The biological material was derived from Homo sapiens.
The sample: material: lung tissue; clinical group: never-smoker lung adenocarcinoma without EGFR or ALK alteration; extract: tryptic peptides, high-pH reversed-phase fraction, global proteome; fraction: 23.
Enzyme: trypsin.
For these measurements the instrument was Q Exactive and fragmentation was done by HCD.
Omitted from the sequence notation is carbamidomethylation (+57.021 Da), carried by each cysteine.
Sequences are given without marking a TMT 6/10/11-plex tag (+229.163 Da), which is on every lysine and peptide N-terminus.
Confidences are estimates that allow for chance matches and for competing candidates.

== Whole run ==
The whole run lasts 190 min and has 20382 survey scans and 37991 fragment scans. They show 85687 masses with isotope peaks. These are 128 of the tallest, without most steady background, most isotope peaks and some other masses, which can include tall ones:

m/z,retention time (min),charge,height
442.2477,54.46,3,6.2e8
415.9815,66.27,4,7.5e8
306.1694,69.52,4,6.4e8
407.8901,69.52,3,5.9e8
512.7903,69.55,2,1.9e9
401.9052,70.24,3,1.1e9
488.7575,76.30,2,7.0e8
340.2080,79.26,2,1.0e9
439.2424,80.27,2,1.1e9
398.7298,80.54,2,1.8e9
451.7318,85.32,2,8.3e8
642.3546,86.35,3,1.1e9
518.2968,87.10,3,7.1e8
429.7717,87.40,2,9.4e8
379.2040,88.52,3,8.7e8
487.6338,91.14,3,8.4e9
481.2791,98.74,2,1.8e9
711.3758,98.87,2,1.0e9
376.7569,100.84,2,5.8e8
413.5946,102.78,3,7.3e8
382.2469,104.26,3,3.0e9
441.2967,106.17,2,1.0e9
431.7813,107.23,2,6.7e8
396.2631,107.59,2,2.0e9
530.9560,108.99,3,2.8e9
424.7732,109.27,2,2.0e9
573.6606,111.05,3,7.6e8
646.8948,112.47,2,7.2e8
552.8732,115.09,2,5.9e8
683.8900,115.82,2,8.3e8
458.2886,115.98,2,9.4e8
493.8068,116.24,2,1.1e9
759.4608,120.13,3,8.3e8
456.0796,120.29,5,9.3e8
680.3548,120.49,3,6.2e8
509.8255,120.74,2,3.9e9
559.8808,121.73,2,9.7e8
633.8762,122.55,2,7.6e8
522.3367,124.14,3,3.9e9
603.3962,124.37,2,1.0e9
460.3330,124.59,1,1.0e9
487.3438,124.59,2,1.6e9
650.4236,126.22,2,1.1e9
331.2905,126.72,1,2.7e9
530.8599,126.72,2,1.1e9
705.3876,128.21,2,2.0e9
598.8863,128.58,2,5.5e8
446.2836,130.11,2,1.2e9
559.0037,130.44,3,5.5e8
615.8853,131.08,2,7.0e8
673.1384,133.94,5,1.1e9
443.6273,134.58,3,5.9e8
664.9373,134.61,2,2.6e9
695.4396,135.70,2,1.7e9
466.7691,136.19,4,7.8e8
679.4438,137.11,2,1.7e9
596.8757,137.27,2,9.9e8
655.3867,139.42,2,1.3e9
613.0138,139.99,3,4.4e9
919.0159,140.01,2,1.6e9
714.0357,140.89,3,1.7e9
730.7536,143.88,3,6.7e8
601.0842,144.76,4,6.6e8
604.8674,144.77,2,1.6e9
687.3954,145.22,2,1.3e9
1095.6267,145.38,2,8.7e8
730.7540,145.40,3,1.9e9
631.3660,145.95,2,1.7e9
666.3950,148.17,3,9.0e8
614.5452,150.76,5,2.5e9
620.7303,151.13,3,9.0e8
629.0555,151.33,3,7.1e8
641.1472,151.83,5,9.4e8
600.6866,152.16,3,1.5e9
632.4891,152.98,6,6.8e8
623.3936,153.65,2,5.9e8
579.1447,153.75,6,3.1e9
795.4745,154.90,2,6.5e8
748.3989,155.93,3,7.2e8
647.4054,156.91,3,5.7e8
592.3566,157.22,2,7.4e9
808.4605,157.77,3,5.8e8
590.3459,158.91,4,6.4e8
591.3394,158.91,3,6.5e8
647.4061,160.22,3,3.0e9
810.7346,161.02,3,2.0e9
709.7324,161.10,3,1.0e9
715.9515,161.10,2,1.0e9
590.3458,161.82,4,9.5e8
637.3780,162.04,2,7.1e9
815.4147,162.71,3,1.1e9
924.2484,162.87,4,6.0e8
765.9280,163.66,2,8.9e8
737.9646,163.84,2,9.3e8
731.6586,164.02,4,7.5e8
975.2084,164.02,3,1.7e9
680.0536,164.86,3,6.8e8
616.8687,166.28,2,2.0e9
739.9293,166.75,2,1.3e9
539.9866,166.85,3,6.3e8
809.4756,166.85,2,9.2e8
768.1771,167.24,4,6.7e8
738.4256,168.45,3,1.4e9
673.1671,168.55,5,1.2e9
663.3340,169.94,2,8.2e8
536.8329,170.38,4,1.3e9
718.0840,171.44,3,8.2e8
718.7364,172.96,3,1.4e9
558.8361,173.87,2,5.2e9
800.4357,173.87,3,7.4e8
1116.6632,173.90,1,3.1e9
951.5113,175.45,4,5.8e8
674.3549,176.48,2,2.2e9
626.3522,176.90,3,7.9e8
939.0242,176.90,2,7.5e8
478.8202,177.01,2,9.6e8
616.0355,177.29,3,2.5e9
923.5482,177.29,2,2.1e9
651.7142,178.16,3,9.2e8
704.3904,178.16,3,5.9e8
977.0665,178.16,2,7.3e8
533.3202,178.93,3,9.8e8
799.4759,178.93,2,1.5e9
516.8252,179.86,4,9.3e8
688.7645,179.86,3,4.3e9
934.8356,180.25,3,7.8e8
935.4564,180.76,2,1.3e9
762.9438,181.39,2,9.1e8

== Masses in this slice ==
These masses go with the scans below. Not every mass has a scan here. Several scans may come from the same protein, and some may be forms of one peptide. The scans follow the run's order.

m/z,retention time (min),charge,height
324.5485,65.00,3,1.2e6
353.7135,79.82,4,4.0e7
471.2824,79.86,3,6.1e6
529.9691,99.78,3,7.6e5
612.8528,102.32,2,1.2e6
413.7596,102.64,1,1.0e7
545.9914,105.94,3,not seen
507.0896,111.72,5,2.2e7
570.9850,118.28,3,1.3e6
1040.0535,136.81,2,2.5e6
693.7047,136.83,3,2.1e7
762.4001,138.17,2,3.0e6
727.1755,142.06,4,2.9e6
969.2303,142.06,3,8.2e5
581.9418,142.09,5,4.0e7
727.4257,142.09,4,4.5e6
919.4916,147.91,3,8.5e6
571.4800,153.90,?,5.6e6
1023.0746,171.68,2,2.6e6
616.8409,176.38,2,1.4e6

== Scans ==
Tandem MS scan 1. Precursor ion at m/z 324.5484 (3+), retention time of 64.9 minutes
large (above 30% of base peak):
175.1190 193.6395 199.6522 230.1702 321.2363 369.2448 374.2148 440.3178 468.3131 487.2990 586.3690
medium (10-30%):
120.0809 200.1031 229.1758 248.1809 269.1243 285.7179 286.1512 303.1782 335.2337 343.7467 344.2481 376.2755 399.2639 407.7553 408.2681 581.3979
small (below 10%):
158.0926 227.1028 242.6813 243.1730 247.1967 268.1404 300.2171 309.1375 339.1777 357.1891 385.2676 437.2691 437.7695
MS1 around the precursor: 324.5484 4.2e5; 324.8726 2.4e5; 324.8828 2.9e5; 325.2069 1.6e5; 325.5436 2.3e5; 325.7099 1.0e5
Annotated peaks:
y1 175.1190
y3 303.1782
y4 374.2148
y5 487.2990
y6 586.3690
b1^2+ 193.6395
b2^2+ 243.1730
b4^2+ 335.2337
b6^2+ 399.2639
y1-NH3 158.0926
y3-NH3 286.1512
y4-NH3 357.1891
b2-NH3 468.3131
b3-NH3 581.3979
int. AGA 200.1031
cleaved tag 230.1702
Putative peptide: RVIAGAR 95%
Source protein: Isoform Delta of Stromal cell-derived factor 1 (CXCL12, P48061-4)

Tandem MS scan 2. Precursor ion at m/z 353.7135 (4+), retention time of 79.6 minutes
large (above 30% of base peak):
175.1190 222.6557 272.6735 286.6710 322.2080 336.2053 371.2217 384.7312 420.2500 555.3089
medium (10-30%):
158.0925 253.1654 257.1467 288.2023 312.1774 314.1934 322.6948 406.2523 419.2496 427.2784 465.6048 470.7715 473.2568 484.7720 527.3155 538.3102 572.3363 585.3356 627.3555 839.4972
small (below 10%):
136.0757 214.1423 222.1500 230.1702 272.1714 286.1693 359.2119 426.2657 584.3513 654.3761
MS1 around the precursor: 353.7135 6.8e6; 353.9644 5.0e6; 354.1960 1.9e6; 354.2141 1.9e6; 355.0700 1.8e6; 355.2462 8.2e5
Annotated peaks:
y1 175.1190
y3^2+ 222.6557
y5^2+ 322.6948
y6^2+ 371.2217
b2^2+ 222.1500
b3 572.3363
b3^2+ 286.6710
b4^2+ 336.2053
b5^2+ 384.7312
b6 839.4972
b6^2+ 420.2500
b7^2+ 484.7720
y1-NH3 158.0925
y2-NH3 314.1934
y3-NH3 427.2784
y3-NH3^2+ 214.1423
y5-NH3 627.3555
b2-NH3 426.2657
b3-NH3 555.3089
b4-NH3 654.3761
cleaved tag 230.1702
Putative peptide: RGEVPAELRR 99%
Source protein: NSFL1 cofactor p47 (NSFL1C, Q9UNZ2)

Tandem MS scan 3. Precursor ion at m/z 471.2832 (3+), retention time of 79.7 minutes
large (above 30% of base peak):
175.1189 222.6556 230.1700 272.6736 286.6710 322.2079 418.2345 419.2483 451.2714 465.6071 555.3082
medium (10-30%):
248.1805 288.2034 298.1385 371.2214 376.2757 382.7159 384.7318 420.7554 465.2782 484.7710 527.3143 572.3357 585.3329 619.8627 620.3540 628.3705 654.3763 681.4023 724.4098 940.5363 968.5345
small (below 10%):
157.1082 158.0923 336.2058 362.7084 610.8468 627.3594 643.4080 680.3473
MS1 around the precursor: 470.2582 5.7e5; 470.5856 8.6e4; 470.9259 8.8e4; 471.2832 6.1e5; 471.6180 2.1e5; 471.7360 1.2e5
The same neutral mass as scan 2, in a different charge state and at about the same time. Recurring here: scan 2's b3, b3^2+, b4^2+, b5^2+, b7^2+, y1, y3^2+ and y6^2+.
Annotated peaks:
y1 175.1189
y3^2+ 222.6556
y6^2+ 371.2214
y7^2+ 420.7554
b3 572.3357
b3^2+ 286.6710
b4^2+ 336.2058
b5^2+ 384.7318
b7 968.5345
b7^2+ 484.7710
y1-H2O 157.1082
y1-NH3 158.0923
y5-NH3 627.3594
y6-NH3 724.4098
y6-NH3^2+ 362.7084
b3-NH3 555.3082
b4-NH3 654.3763
b9-NH3^2+ 610.8468
a7 940.5363
parent-H2O^3+ 465.2782
parent-NH3^3+ 465.6071
int. PAE 298.1385
cleaved tag 230.1700
Putative peptide: RGEVPAELRR 99%
Source protein: NSFL1 cofactor p47 (NSFL1C, Q9UNZ2)

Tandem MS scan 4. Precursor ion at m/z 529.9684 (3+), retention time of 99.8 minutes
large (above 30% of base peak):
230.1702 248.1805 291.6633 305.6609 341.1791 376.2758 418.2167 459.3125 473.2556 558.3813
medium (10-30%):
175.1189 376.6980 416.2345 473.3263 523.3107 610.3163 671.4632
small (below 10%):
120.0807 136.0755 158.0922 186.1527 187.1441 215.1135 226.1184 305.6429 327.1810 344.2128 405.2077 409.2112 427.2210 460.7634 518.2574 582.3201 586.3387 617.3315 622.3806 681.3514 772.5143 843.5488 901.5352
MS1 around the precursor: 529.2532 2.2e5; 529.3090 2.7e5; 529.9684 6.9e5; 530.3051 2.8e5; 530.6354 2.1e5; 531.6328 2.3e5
Annotated peaks:
y1 376.2758
y2 523.3107
y3 622.3806
b2 416.2345
b3 473.2556
b4 610.3163
b4^2+ 305.6609
b5 681.3514
b5^2+ 341.1791
b6^2+ 376.6980
b7^2+ 427.2210
y2-CH4SO 459.3125
y3-CH4SO 558.3813
y4-CH4SO 671.4632
y5-CH4SO 772.5143
y6-CH4SO 843.5488
b7-H2O^2+ 418.2167
a4 582.3201
cleaved tag 230.1702
Putative peptide: ADGHAATLVM[Oxidation]K 99%
Source protein: Conserved oligomeric Golgi complex subunit 7 (COG7, P83436)

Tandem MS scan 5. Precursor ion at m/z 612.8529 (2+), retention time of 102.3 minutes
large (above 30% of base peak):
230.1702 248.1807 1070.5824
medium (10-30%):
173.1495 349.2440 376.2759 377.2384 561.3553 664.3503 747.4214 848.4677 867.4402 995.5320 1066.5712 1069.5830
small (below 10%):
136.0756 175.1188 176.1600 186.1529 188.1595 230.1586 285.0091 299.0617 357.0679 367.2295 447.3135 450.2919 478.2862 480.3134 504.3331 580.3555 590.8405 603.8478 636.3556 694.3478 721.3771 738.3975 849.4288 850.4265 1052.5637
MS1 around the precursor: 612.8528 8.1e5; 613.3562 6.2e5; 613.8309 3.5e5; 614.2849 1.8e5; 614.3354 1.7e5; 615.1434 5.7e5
Annotated peaks:
y1 376.2759
y2 504.3331
y3 561.3553
y5 747.4214
y6 848.4677
b1 377.2384
b2 478.2862
b4 664.3503
b5 721.3771
b6 849.4288
a1 349.2440
a2 450.2919
a4 636.3556
parent-H2O^2+ 603.8478
cleaved tag 230.1702
Putative peptide: FTGEGQK 98%
Source protein: NSFL1 cofactor p47 (NSFL1C, Q9UNZ2)

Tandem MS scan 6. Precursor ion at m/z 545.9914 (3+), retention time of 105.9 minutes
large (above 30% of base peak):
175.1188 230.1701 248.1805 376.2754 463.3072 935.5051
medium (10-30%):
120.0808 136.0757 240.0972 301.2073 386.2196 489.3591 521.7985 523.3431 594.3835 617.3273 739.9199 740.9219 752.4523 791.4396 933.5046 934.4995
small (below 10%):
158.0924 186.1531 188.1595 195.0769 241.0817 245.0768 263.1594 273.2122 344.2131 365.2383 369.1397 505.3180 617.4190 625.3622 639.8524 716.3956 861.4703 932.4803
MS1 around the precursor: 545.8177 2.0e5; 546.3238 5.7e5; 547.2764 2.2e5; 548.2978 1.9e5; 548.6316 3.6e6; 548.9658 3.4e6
Annotated peaks:
y1 376.2754
y2 523.3431
y3 594.3835
y5 752.4523
b4^2+ 386.2196
b7^2+ 521.7985
b3-NH3 625.3622
imm(F) 120.0808
cleaved tag 230.1701
Putative peptide: QRQEISAAFK 99%
Source protein: Annexin A5 (ANXA5, P08758)

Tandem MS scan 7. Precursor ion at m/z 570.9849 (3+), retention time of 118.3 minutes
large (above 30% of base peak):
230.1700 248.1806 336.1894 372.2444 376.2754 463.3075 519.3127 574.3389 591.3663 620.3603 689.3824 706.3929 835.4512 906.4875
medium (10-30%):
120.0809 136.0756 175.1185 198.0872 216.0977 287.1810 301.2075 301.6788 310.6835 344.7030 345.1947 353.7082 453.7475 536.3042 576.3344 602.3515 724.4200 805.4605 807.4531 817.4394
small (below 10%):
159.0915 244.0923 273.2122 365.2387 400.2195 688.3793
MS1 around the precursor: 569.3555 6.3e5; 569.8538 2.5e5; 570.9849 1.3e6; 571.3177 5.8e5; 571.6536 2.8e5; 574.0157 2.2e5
Annotated peaks:
y1 376.2754
y2 463.3075
y3 591.3663
y4 706.3929
y5 805.4605
b1 301.2075
b2 372.2444
b3 519.3127
b4 620.3603
b6 835.4512
b7 906.4875
y3-NH3 574.3389
y3-H2O^2+ 287.1810
y4-H2O 688.3793
b4-H2O 602.3515
b5-H2O 689.3824
b6-H2O 817.4394
a1 273.2122
a6 807.4531
int. SQ-H2O 198.0872
int. SQ 216.0977
int. DQ 244.0923
imm(F) 120.0809
cleaved tag 230.1700
Putative peptide: AAFTSQAVDQSK 99%
Source protein: Conserved oligomeric Golgi complex subunit 7 (COG7, P83436)

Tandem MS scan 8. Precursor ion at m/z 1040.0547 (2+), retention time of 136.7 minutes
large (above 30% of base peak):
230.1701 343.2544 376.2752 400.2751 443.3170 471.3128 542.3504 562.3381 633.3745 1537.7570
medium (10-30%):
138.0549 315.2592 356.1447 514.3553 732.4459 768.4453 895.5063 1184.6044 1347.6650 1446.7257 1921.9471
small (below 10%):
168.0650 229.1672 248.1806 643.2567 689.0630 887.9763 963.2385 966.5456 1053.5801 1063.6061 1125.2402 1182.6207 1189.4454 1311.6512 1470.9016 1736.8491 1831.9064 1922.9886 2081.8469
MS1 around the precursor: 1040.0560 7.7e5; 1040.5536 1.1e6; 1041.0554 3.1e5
Annotated peaks:
y1 376.2752
y3 562.3381
y4 633.3745
y5 732.4459
y6 895.5063
y7 966.5456
y8 1053.5801
y9 1182.6207
y10 1311.6512
y12 1537.7570
y15 1736.8491
b1 343.2544
b2 400.2751
b3 471.3128
b4 542.3504
b6 768.4453
b10 1184.6044
b11 1347.6650
b12 1446.7257
a1 315.2592
a3 443.3170
a4 514.3553
int. PEE 356.1447
int. PEEESA 643.2567
cleaved tag 230.1701
Putative peptide: LGAAPEEESAYVAGEK 99%
Source protein: NSFL1 cofactor p47 (NSFL1C, Q9UNZ2)

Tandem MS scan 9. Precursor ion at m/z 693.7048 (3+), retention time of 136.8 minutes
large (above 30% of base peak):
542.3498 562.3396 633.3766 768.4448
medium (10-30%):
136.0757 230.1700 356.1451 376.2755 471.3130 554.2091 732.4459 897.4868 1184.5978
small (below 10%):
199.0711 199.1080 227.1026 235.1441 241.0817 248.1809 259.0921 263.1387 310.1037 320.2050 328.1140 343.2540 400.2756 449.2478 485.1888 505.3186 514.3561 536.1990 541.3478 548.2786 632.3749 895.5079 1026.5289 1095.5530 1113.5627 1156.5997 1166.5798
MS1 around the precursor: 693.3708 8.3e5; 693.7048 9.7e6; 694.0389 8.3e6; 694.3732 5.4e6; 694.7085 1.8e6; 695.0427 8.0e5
The same neutral mass as scan 8, at another charge and at about the same time. Shared peaks include that scan's b4, b6, b10, y1, y3, y4, y5 and y6.
Annotated peaks:
y1 376.2755
y2 505.3186
y3 562.3396
y4 633.3766
y5 732.4459
y6 895.5079
b1 343.2540
b2 400.2756
b3 471.3130
b4 542.3498
b6 768.4448
b7 897.4868
b8 1026.5289
b9 1113.5627
b10 1184.5978
b9-H2O 1095.5530
b10-H2O 1166.5798
a4 514.3561
a10 1156.5997
int. PE-CO 199.1080
int. PE 227.1026
int. YV-CO 235.1441
int. EE-H2O 241.0817
int. EE 259.0921
int. YV 263.1387
int. PEE 356.1451
int. PEEE 485.1888
imm(Y) 136.0757
cleaved tag 230.1700
Putative peptide: LGAAPEEESAYVAGEK 99%
Source protein: NSFL1 cofactor p47 (NSFL1C, Q9UNZ2)

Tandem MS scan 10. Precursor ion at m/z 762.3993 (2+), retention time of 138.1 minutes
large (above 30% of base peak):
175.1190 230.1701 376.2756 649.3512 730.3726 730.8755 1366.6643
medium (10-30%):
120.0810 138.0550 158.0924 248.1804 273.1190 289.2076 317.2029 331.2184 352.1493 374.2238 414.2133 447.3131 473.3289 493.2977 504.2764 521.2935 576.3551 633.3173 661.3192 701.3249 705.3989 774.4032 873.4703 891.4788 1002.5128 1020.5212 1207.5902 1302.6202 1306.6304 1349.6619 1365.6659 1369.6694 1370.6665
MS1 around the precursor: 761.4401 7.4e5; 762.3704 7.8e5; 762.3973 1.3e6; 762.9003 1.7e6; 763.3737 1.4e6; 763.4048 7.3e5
Annotated peaks:
y1 175.1190
y4 504.2764
y5 633.3173
y10 1207.5902
b1 317.2029
b2 374.2238
b3 521.2935
b4 649.3512
b6 891.4788
b7 1020.5212
y1-NH3 158.0924
y2-NH3 273.1190
b6-H2O 873.4703
b7-H2O 1002.5128
a1 289.2076
a3 493.2977
imm(F) 120.0810
cleaved tag 230.1701
Putative peptide: SGFQIEETIDR 99%
Source protein: Annexin A5 (ANXA5, P08758)

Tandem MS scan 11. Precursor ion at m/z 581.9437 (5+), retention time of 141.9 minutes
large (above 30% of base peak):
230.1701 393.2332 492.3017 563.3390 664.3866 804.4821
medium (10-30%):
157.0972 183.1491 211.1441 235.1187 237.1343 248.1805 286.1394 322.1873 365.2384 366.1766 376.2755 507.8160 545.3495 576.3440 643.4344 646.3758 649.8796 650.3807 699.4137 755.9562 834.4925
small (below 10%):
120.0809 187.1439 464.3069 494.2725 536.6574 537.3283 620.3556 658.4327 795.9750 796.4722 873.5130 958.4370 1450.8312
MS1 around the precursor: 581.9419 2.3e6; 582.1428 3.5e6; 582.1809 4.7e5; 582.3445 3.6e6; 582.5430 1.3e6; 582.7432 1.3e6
Annotated peaks:
y1 376.2755
y4 643.4344
y7^2+ 507.8160
y8^2+ 576.3440
y10^2+ 699.4137
y11^2+ 755.9562
y12^3+ 536.6574
b1 393.2332
b2 492.3017
b3 563.3390
b4 664.3866
b6 834.4925
y12-NH3^2+ 795.9750
b4-H2O 646.3758
a1 365.2384
a2 464.3069
int. GV 157.0972
int. PL-CO 183.1491
int. PL 211.1441
int. HP 235.1187
int. VH 237.1343
int. GVE 286.1394
int. EVH 366.1766
imm(F) 120.0809
cleaved tag 230.1701
y12-NH3^2+ iso1 796.4722
Putative peptide: YVATLGVEVHPLVFHTNRGPIK 99%
Source protein: GTP-binding nuclear protein Ran (RAN, P62826)

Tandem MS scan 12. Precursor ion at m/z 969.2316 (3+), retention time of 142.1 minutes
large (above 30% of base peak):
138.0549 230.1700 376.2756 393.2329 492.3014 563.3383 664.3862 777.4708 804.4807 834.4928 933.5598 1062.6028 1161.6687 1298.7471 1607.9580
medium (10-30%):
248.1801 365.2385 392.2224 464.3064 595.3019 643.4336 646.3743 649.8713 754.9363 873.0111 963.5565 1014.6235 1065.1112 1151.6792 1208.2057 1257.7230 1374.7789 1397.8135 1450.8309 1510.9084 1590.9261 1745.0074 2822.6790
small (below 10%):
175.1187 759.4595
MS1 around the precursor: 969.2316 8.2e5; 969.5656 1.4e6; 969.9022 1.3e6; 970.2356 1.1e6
The same neutral mass as scan 11, in a different charge state and at about the same time. Shared peaks include scan 11's b1, b2, b3, b4, b6, y1 and y4.
Annotated peaks:
y1 376.2756
y4 643.4336
y7 1014.6235
y8 1151.6792
y10 1397.8135
y11 1510.9084
y13 1745.0074
y13^2+ 873.0111
y17^2+ 1065.1112
b1 393.2329
b2 492.3014
b3 563.3383
b4 664.3862
b5 777.4708
b6 834.4928
b7 933.5598
b8 1062.6028
b9 1161.6687
b10^2+ 649.8713
b12^2+ 754.9363
y12-NH3 1590.9261
b4-H2O 646.3743
b5-H2O 759.4595
a1 365.2385
a2 464.3064
parent-NH3^3+ 963.5565
cleaved tag 230.1700
Putative peptide: YVATLGVEVHPLVFHTNRGPIK 99%
Source protein: GTP-binding nuclear protein Ran (RAN, P62826)

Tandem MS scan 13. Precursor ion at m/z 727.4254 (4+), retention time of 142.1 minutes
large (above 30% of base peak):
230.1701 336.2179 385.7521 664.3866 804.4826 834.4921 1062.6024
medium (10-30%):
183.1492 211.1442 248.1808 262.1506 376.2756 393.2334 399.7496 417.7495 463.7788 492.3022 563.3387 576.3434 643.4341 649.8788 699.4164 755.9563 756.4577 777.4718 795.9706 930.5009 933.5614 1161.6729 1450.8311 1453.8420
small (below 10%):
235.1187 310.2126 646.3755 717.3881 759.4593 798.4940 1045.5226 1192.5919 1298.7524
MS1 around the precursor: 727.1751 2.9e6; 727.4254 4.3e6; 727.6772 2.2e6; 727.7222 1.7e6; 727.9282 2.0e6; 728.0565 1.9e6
Annotated peaks:
y1 376.2756
y4 643.4341
y8^2+ 576.3434
y10^2+ 699.4164
y11^2+ 755.9563
b1 393.2334
b2 492.3022
b3 563.3387
b4 664.3866
b5 777.4718
b6 834.4921
b7 933.5614
b8 1062.6024
b9 1161.6729
y12-NH3^2+ 795.9706
b4-H2O 646.3755
b5-H2O 759.4593
int. PL-CO 183.1492
int. PL 211.1442
int. HP 235.1187
int. PLV 310.2126
cleaved tag 230.1701
y11^2+ iso1 756.4577
Putative peptide: YVATLGVEVHPLVFHTNRGPIK with an M+1 precursor 99%
Source protein: GTP-binding nuclear protein Ran (RAN, P62826)

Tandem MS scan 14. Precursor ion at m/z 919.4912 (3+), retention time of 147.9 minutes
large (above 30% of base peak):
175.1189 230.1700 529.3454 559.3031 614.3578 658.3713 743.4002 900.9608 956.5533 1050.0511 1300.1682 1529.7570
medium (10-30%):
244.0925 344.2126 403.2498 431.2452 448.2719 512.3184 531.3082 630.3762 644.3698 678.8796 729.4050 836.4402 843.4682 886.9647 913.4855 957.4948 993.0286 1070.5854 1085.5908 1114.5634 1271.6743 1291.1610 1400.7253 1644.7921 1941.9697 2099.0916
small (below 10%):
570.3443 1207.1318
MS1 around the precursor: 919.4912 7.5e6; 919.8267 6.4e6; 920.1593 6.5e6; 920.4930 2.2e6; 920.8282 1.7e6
Annotated peaks:
y1 175.1189
y4 529.3454
y5 644.3698
y7 843.4682
y8 956.5533
y9 1085.5908
y10 1271.6743
y11 1400.7253
y12 1529.7570
y13 1644.7921
y15 2099.0916
y15^2+ 1050.0511
y18^2+ 1207.1318
b1 344.2126
b2 431.2452
b3 559.3031
b4 658.3713
b7^2+ 614.3578
b8^2+ 678.8796
b9^2+ 743.4002
b10^2+ 836.4402
b11^2+ 900.9608
b12^2+ 957.4948
b13^2+ 993.0286
b15^2+ 1114.5634
y4-NH3 512.3184
a2 403.2498
a3 531.3082
a4 630.3762
parent-H2O^3+ 913.4855
int. QD 244.0925
int. PKD 570.3443
cleaved tag 230.1700
Putative peptide: NSQVPKDEEWELAQDQLIR 99%
Source protein: Polypeptide N-acetylgalactosaminyltransferase 6 (GALNT6, Q8NCL4)

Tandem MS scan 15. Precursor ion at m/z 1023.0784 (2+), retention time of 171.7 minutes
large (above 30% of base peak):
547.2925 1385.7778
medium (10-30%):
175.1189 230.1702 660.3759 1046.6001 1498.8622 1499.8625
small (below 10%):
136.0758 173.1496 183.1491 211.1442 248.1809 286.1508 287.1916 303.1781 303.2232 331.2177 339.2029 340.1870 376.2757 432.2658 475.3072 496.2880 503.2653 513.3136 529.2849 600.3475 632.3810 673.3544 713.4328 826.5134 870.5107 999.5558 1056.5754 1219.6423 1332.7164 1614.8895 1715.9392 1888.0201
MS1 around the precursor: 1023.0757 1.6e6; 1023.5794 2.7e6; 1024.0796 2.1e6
Annotated peaks:
y1 175.1189
y2 303.1781
y4 513.3136
y5 600.3475
y6 713.4328
y7 826.5134
y9 1046.6001
y12 1385.7778
y13 1498.8622
b1 331.2177
b2 432.2658
b3 547.2925
b4 660.3759
b6 870.5107
b7 999.5558
b8 1056.5754
b9 1219.6423
b10 1332.7164
y2-NH3 286.1508
y4-NH3 496.2880
b3-H2O 529.2849
a1 303.2232
a4 632.3810
int. IP-CO 183.1491
int. IP 211.1442
int. PIQ 339.2029
int. PLE 340.1870
int. PLEGYL 673.3544
imm(Y) 136.0758
cleaved tag 230.1702
y13 iso1 1499.8625
Putative peptide: TTDIPLEGYLLSPIQR 99%
Source protein: Phosphatidylinositol 3,4,5-trisphosphate-dependent Rac exchanger 1 protein (PREX1, Q8TCU6)

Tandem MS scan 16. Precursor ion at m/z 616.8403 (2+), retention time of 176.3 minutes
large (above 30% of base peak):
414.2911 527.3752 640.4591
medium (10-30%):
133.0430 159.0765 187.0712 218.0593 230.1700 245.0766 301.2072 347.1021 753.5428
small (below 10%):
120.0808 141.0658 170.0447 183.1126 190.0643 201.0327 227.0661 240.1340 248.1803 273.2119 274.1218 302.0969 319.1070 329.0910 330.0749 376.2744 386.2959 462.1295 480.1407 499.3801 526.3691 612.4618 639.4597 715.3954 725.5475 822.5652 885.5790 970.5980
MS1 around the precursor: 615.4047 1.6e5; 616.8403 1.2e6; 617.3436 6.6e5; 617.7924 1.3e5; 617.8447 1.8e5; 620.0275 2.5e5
Annotated peaks:
y4 480.1407
b1 301.2072
b2 414.2911
b3 527.3752
b4 640.4591
b5 753.5428
b7 970.5980
y2-H2O 245.0766
y3-H2O 302.0969
y4-H2O 462.1295
a1 273.2119
a2 386.2959
a3 499.3801
a4 612.4618
a5 725.5475
int. GE-CO 159.0765
int. GE 187.0712
int. CG-CO 190.0643
int. CG 218.0593
int. LC 274.1218
int. CGE-H2O 329.0910
int. CGE 347.1021
imm(C(cam)) 133.0430
cleaved tag 230.1700
Putative peptide: ALLLLCGED 99%
Source protein: Annexin A5 (ANXA5, P08758)

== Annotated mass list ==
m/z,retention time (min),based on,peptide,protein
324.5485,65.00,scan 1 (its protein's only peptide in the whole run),RVIAGAR,CXCL12 (rests on one peptide)
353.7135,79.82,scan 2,RGEVPAELRR,NSFL1C
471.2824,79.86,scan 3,RGEVPAELRR,NSFL1C
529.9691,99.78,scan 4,ADGHAATLVM[Oxidation]K,COG7
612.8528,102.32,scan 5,FTGEGQK,NSFL1C
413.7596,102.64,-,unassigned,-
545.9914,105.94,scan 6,QRQEISAAFK,ANXA5
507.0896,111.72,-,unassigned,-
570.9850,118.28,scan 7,AAFTSQAVDQSK,COG7
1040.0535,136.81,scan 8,LGAAPEEESAYVAGEK,NSFL1C
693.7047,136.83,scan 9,LGAAPEEESAYVAGEK,NSFL1C
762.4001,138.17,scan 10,SGFQIEETIDR,ANXA5
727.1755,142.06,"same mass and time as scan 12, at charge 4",YVATLGVEVHPLVFHTNRGPIK,RAN
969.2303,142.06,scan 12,YVATLGVEVHPLVFHTNRGPIK,RAN
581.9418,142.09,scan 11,YVATLGVEVHPLVFHTNRGPIK,RAN
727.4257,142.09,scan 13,YVATLGVEVHPLVFHTNRGPIK with an M+1 precursor,RAN
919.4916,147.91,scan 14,NSQVPKDEEWELAQDQLIR,GALNT6
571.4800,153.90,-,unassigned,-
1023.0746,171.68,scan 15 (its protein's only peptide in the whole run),TTDIPLEGYLLSPIQR,PREX1 (rests on one peptide)
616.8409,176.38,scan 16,ALLLLCGED,ANXA5

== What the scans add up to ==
- Scans 2, 3, 5, 8 and 9: 3 peptides of NSFL1 cofactor p47 (NSFL1C, Q9UNZ2). These scans cover residues 157-172, 215-224 and 253-259 of its 370 residues.
- Scans 4 and 7: 2 peptides of Conserved oligomeric Golgi complex subunit 7 (COG7, P83436). These scans cover residues 33-43 and 194-205 of its 770 residues.
- Scans 6, 10 and 16: 3 peptides of Annexin A5 (ANXA5, P08758). These scans cover residues 49-58, 217-227 and 311-319 of its 320 residues.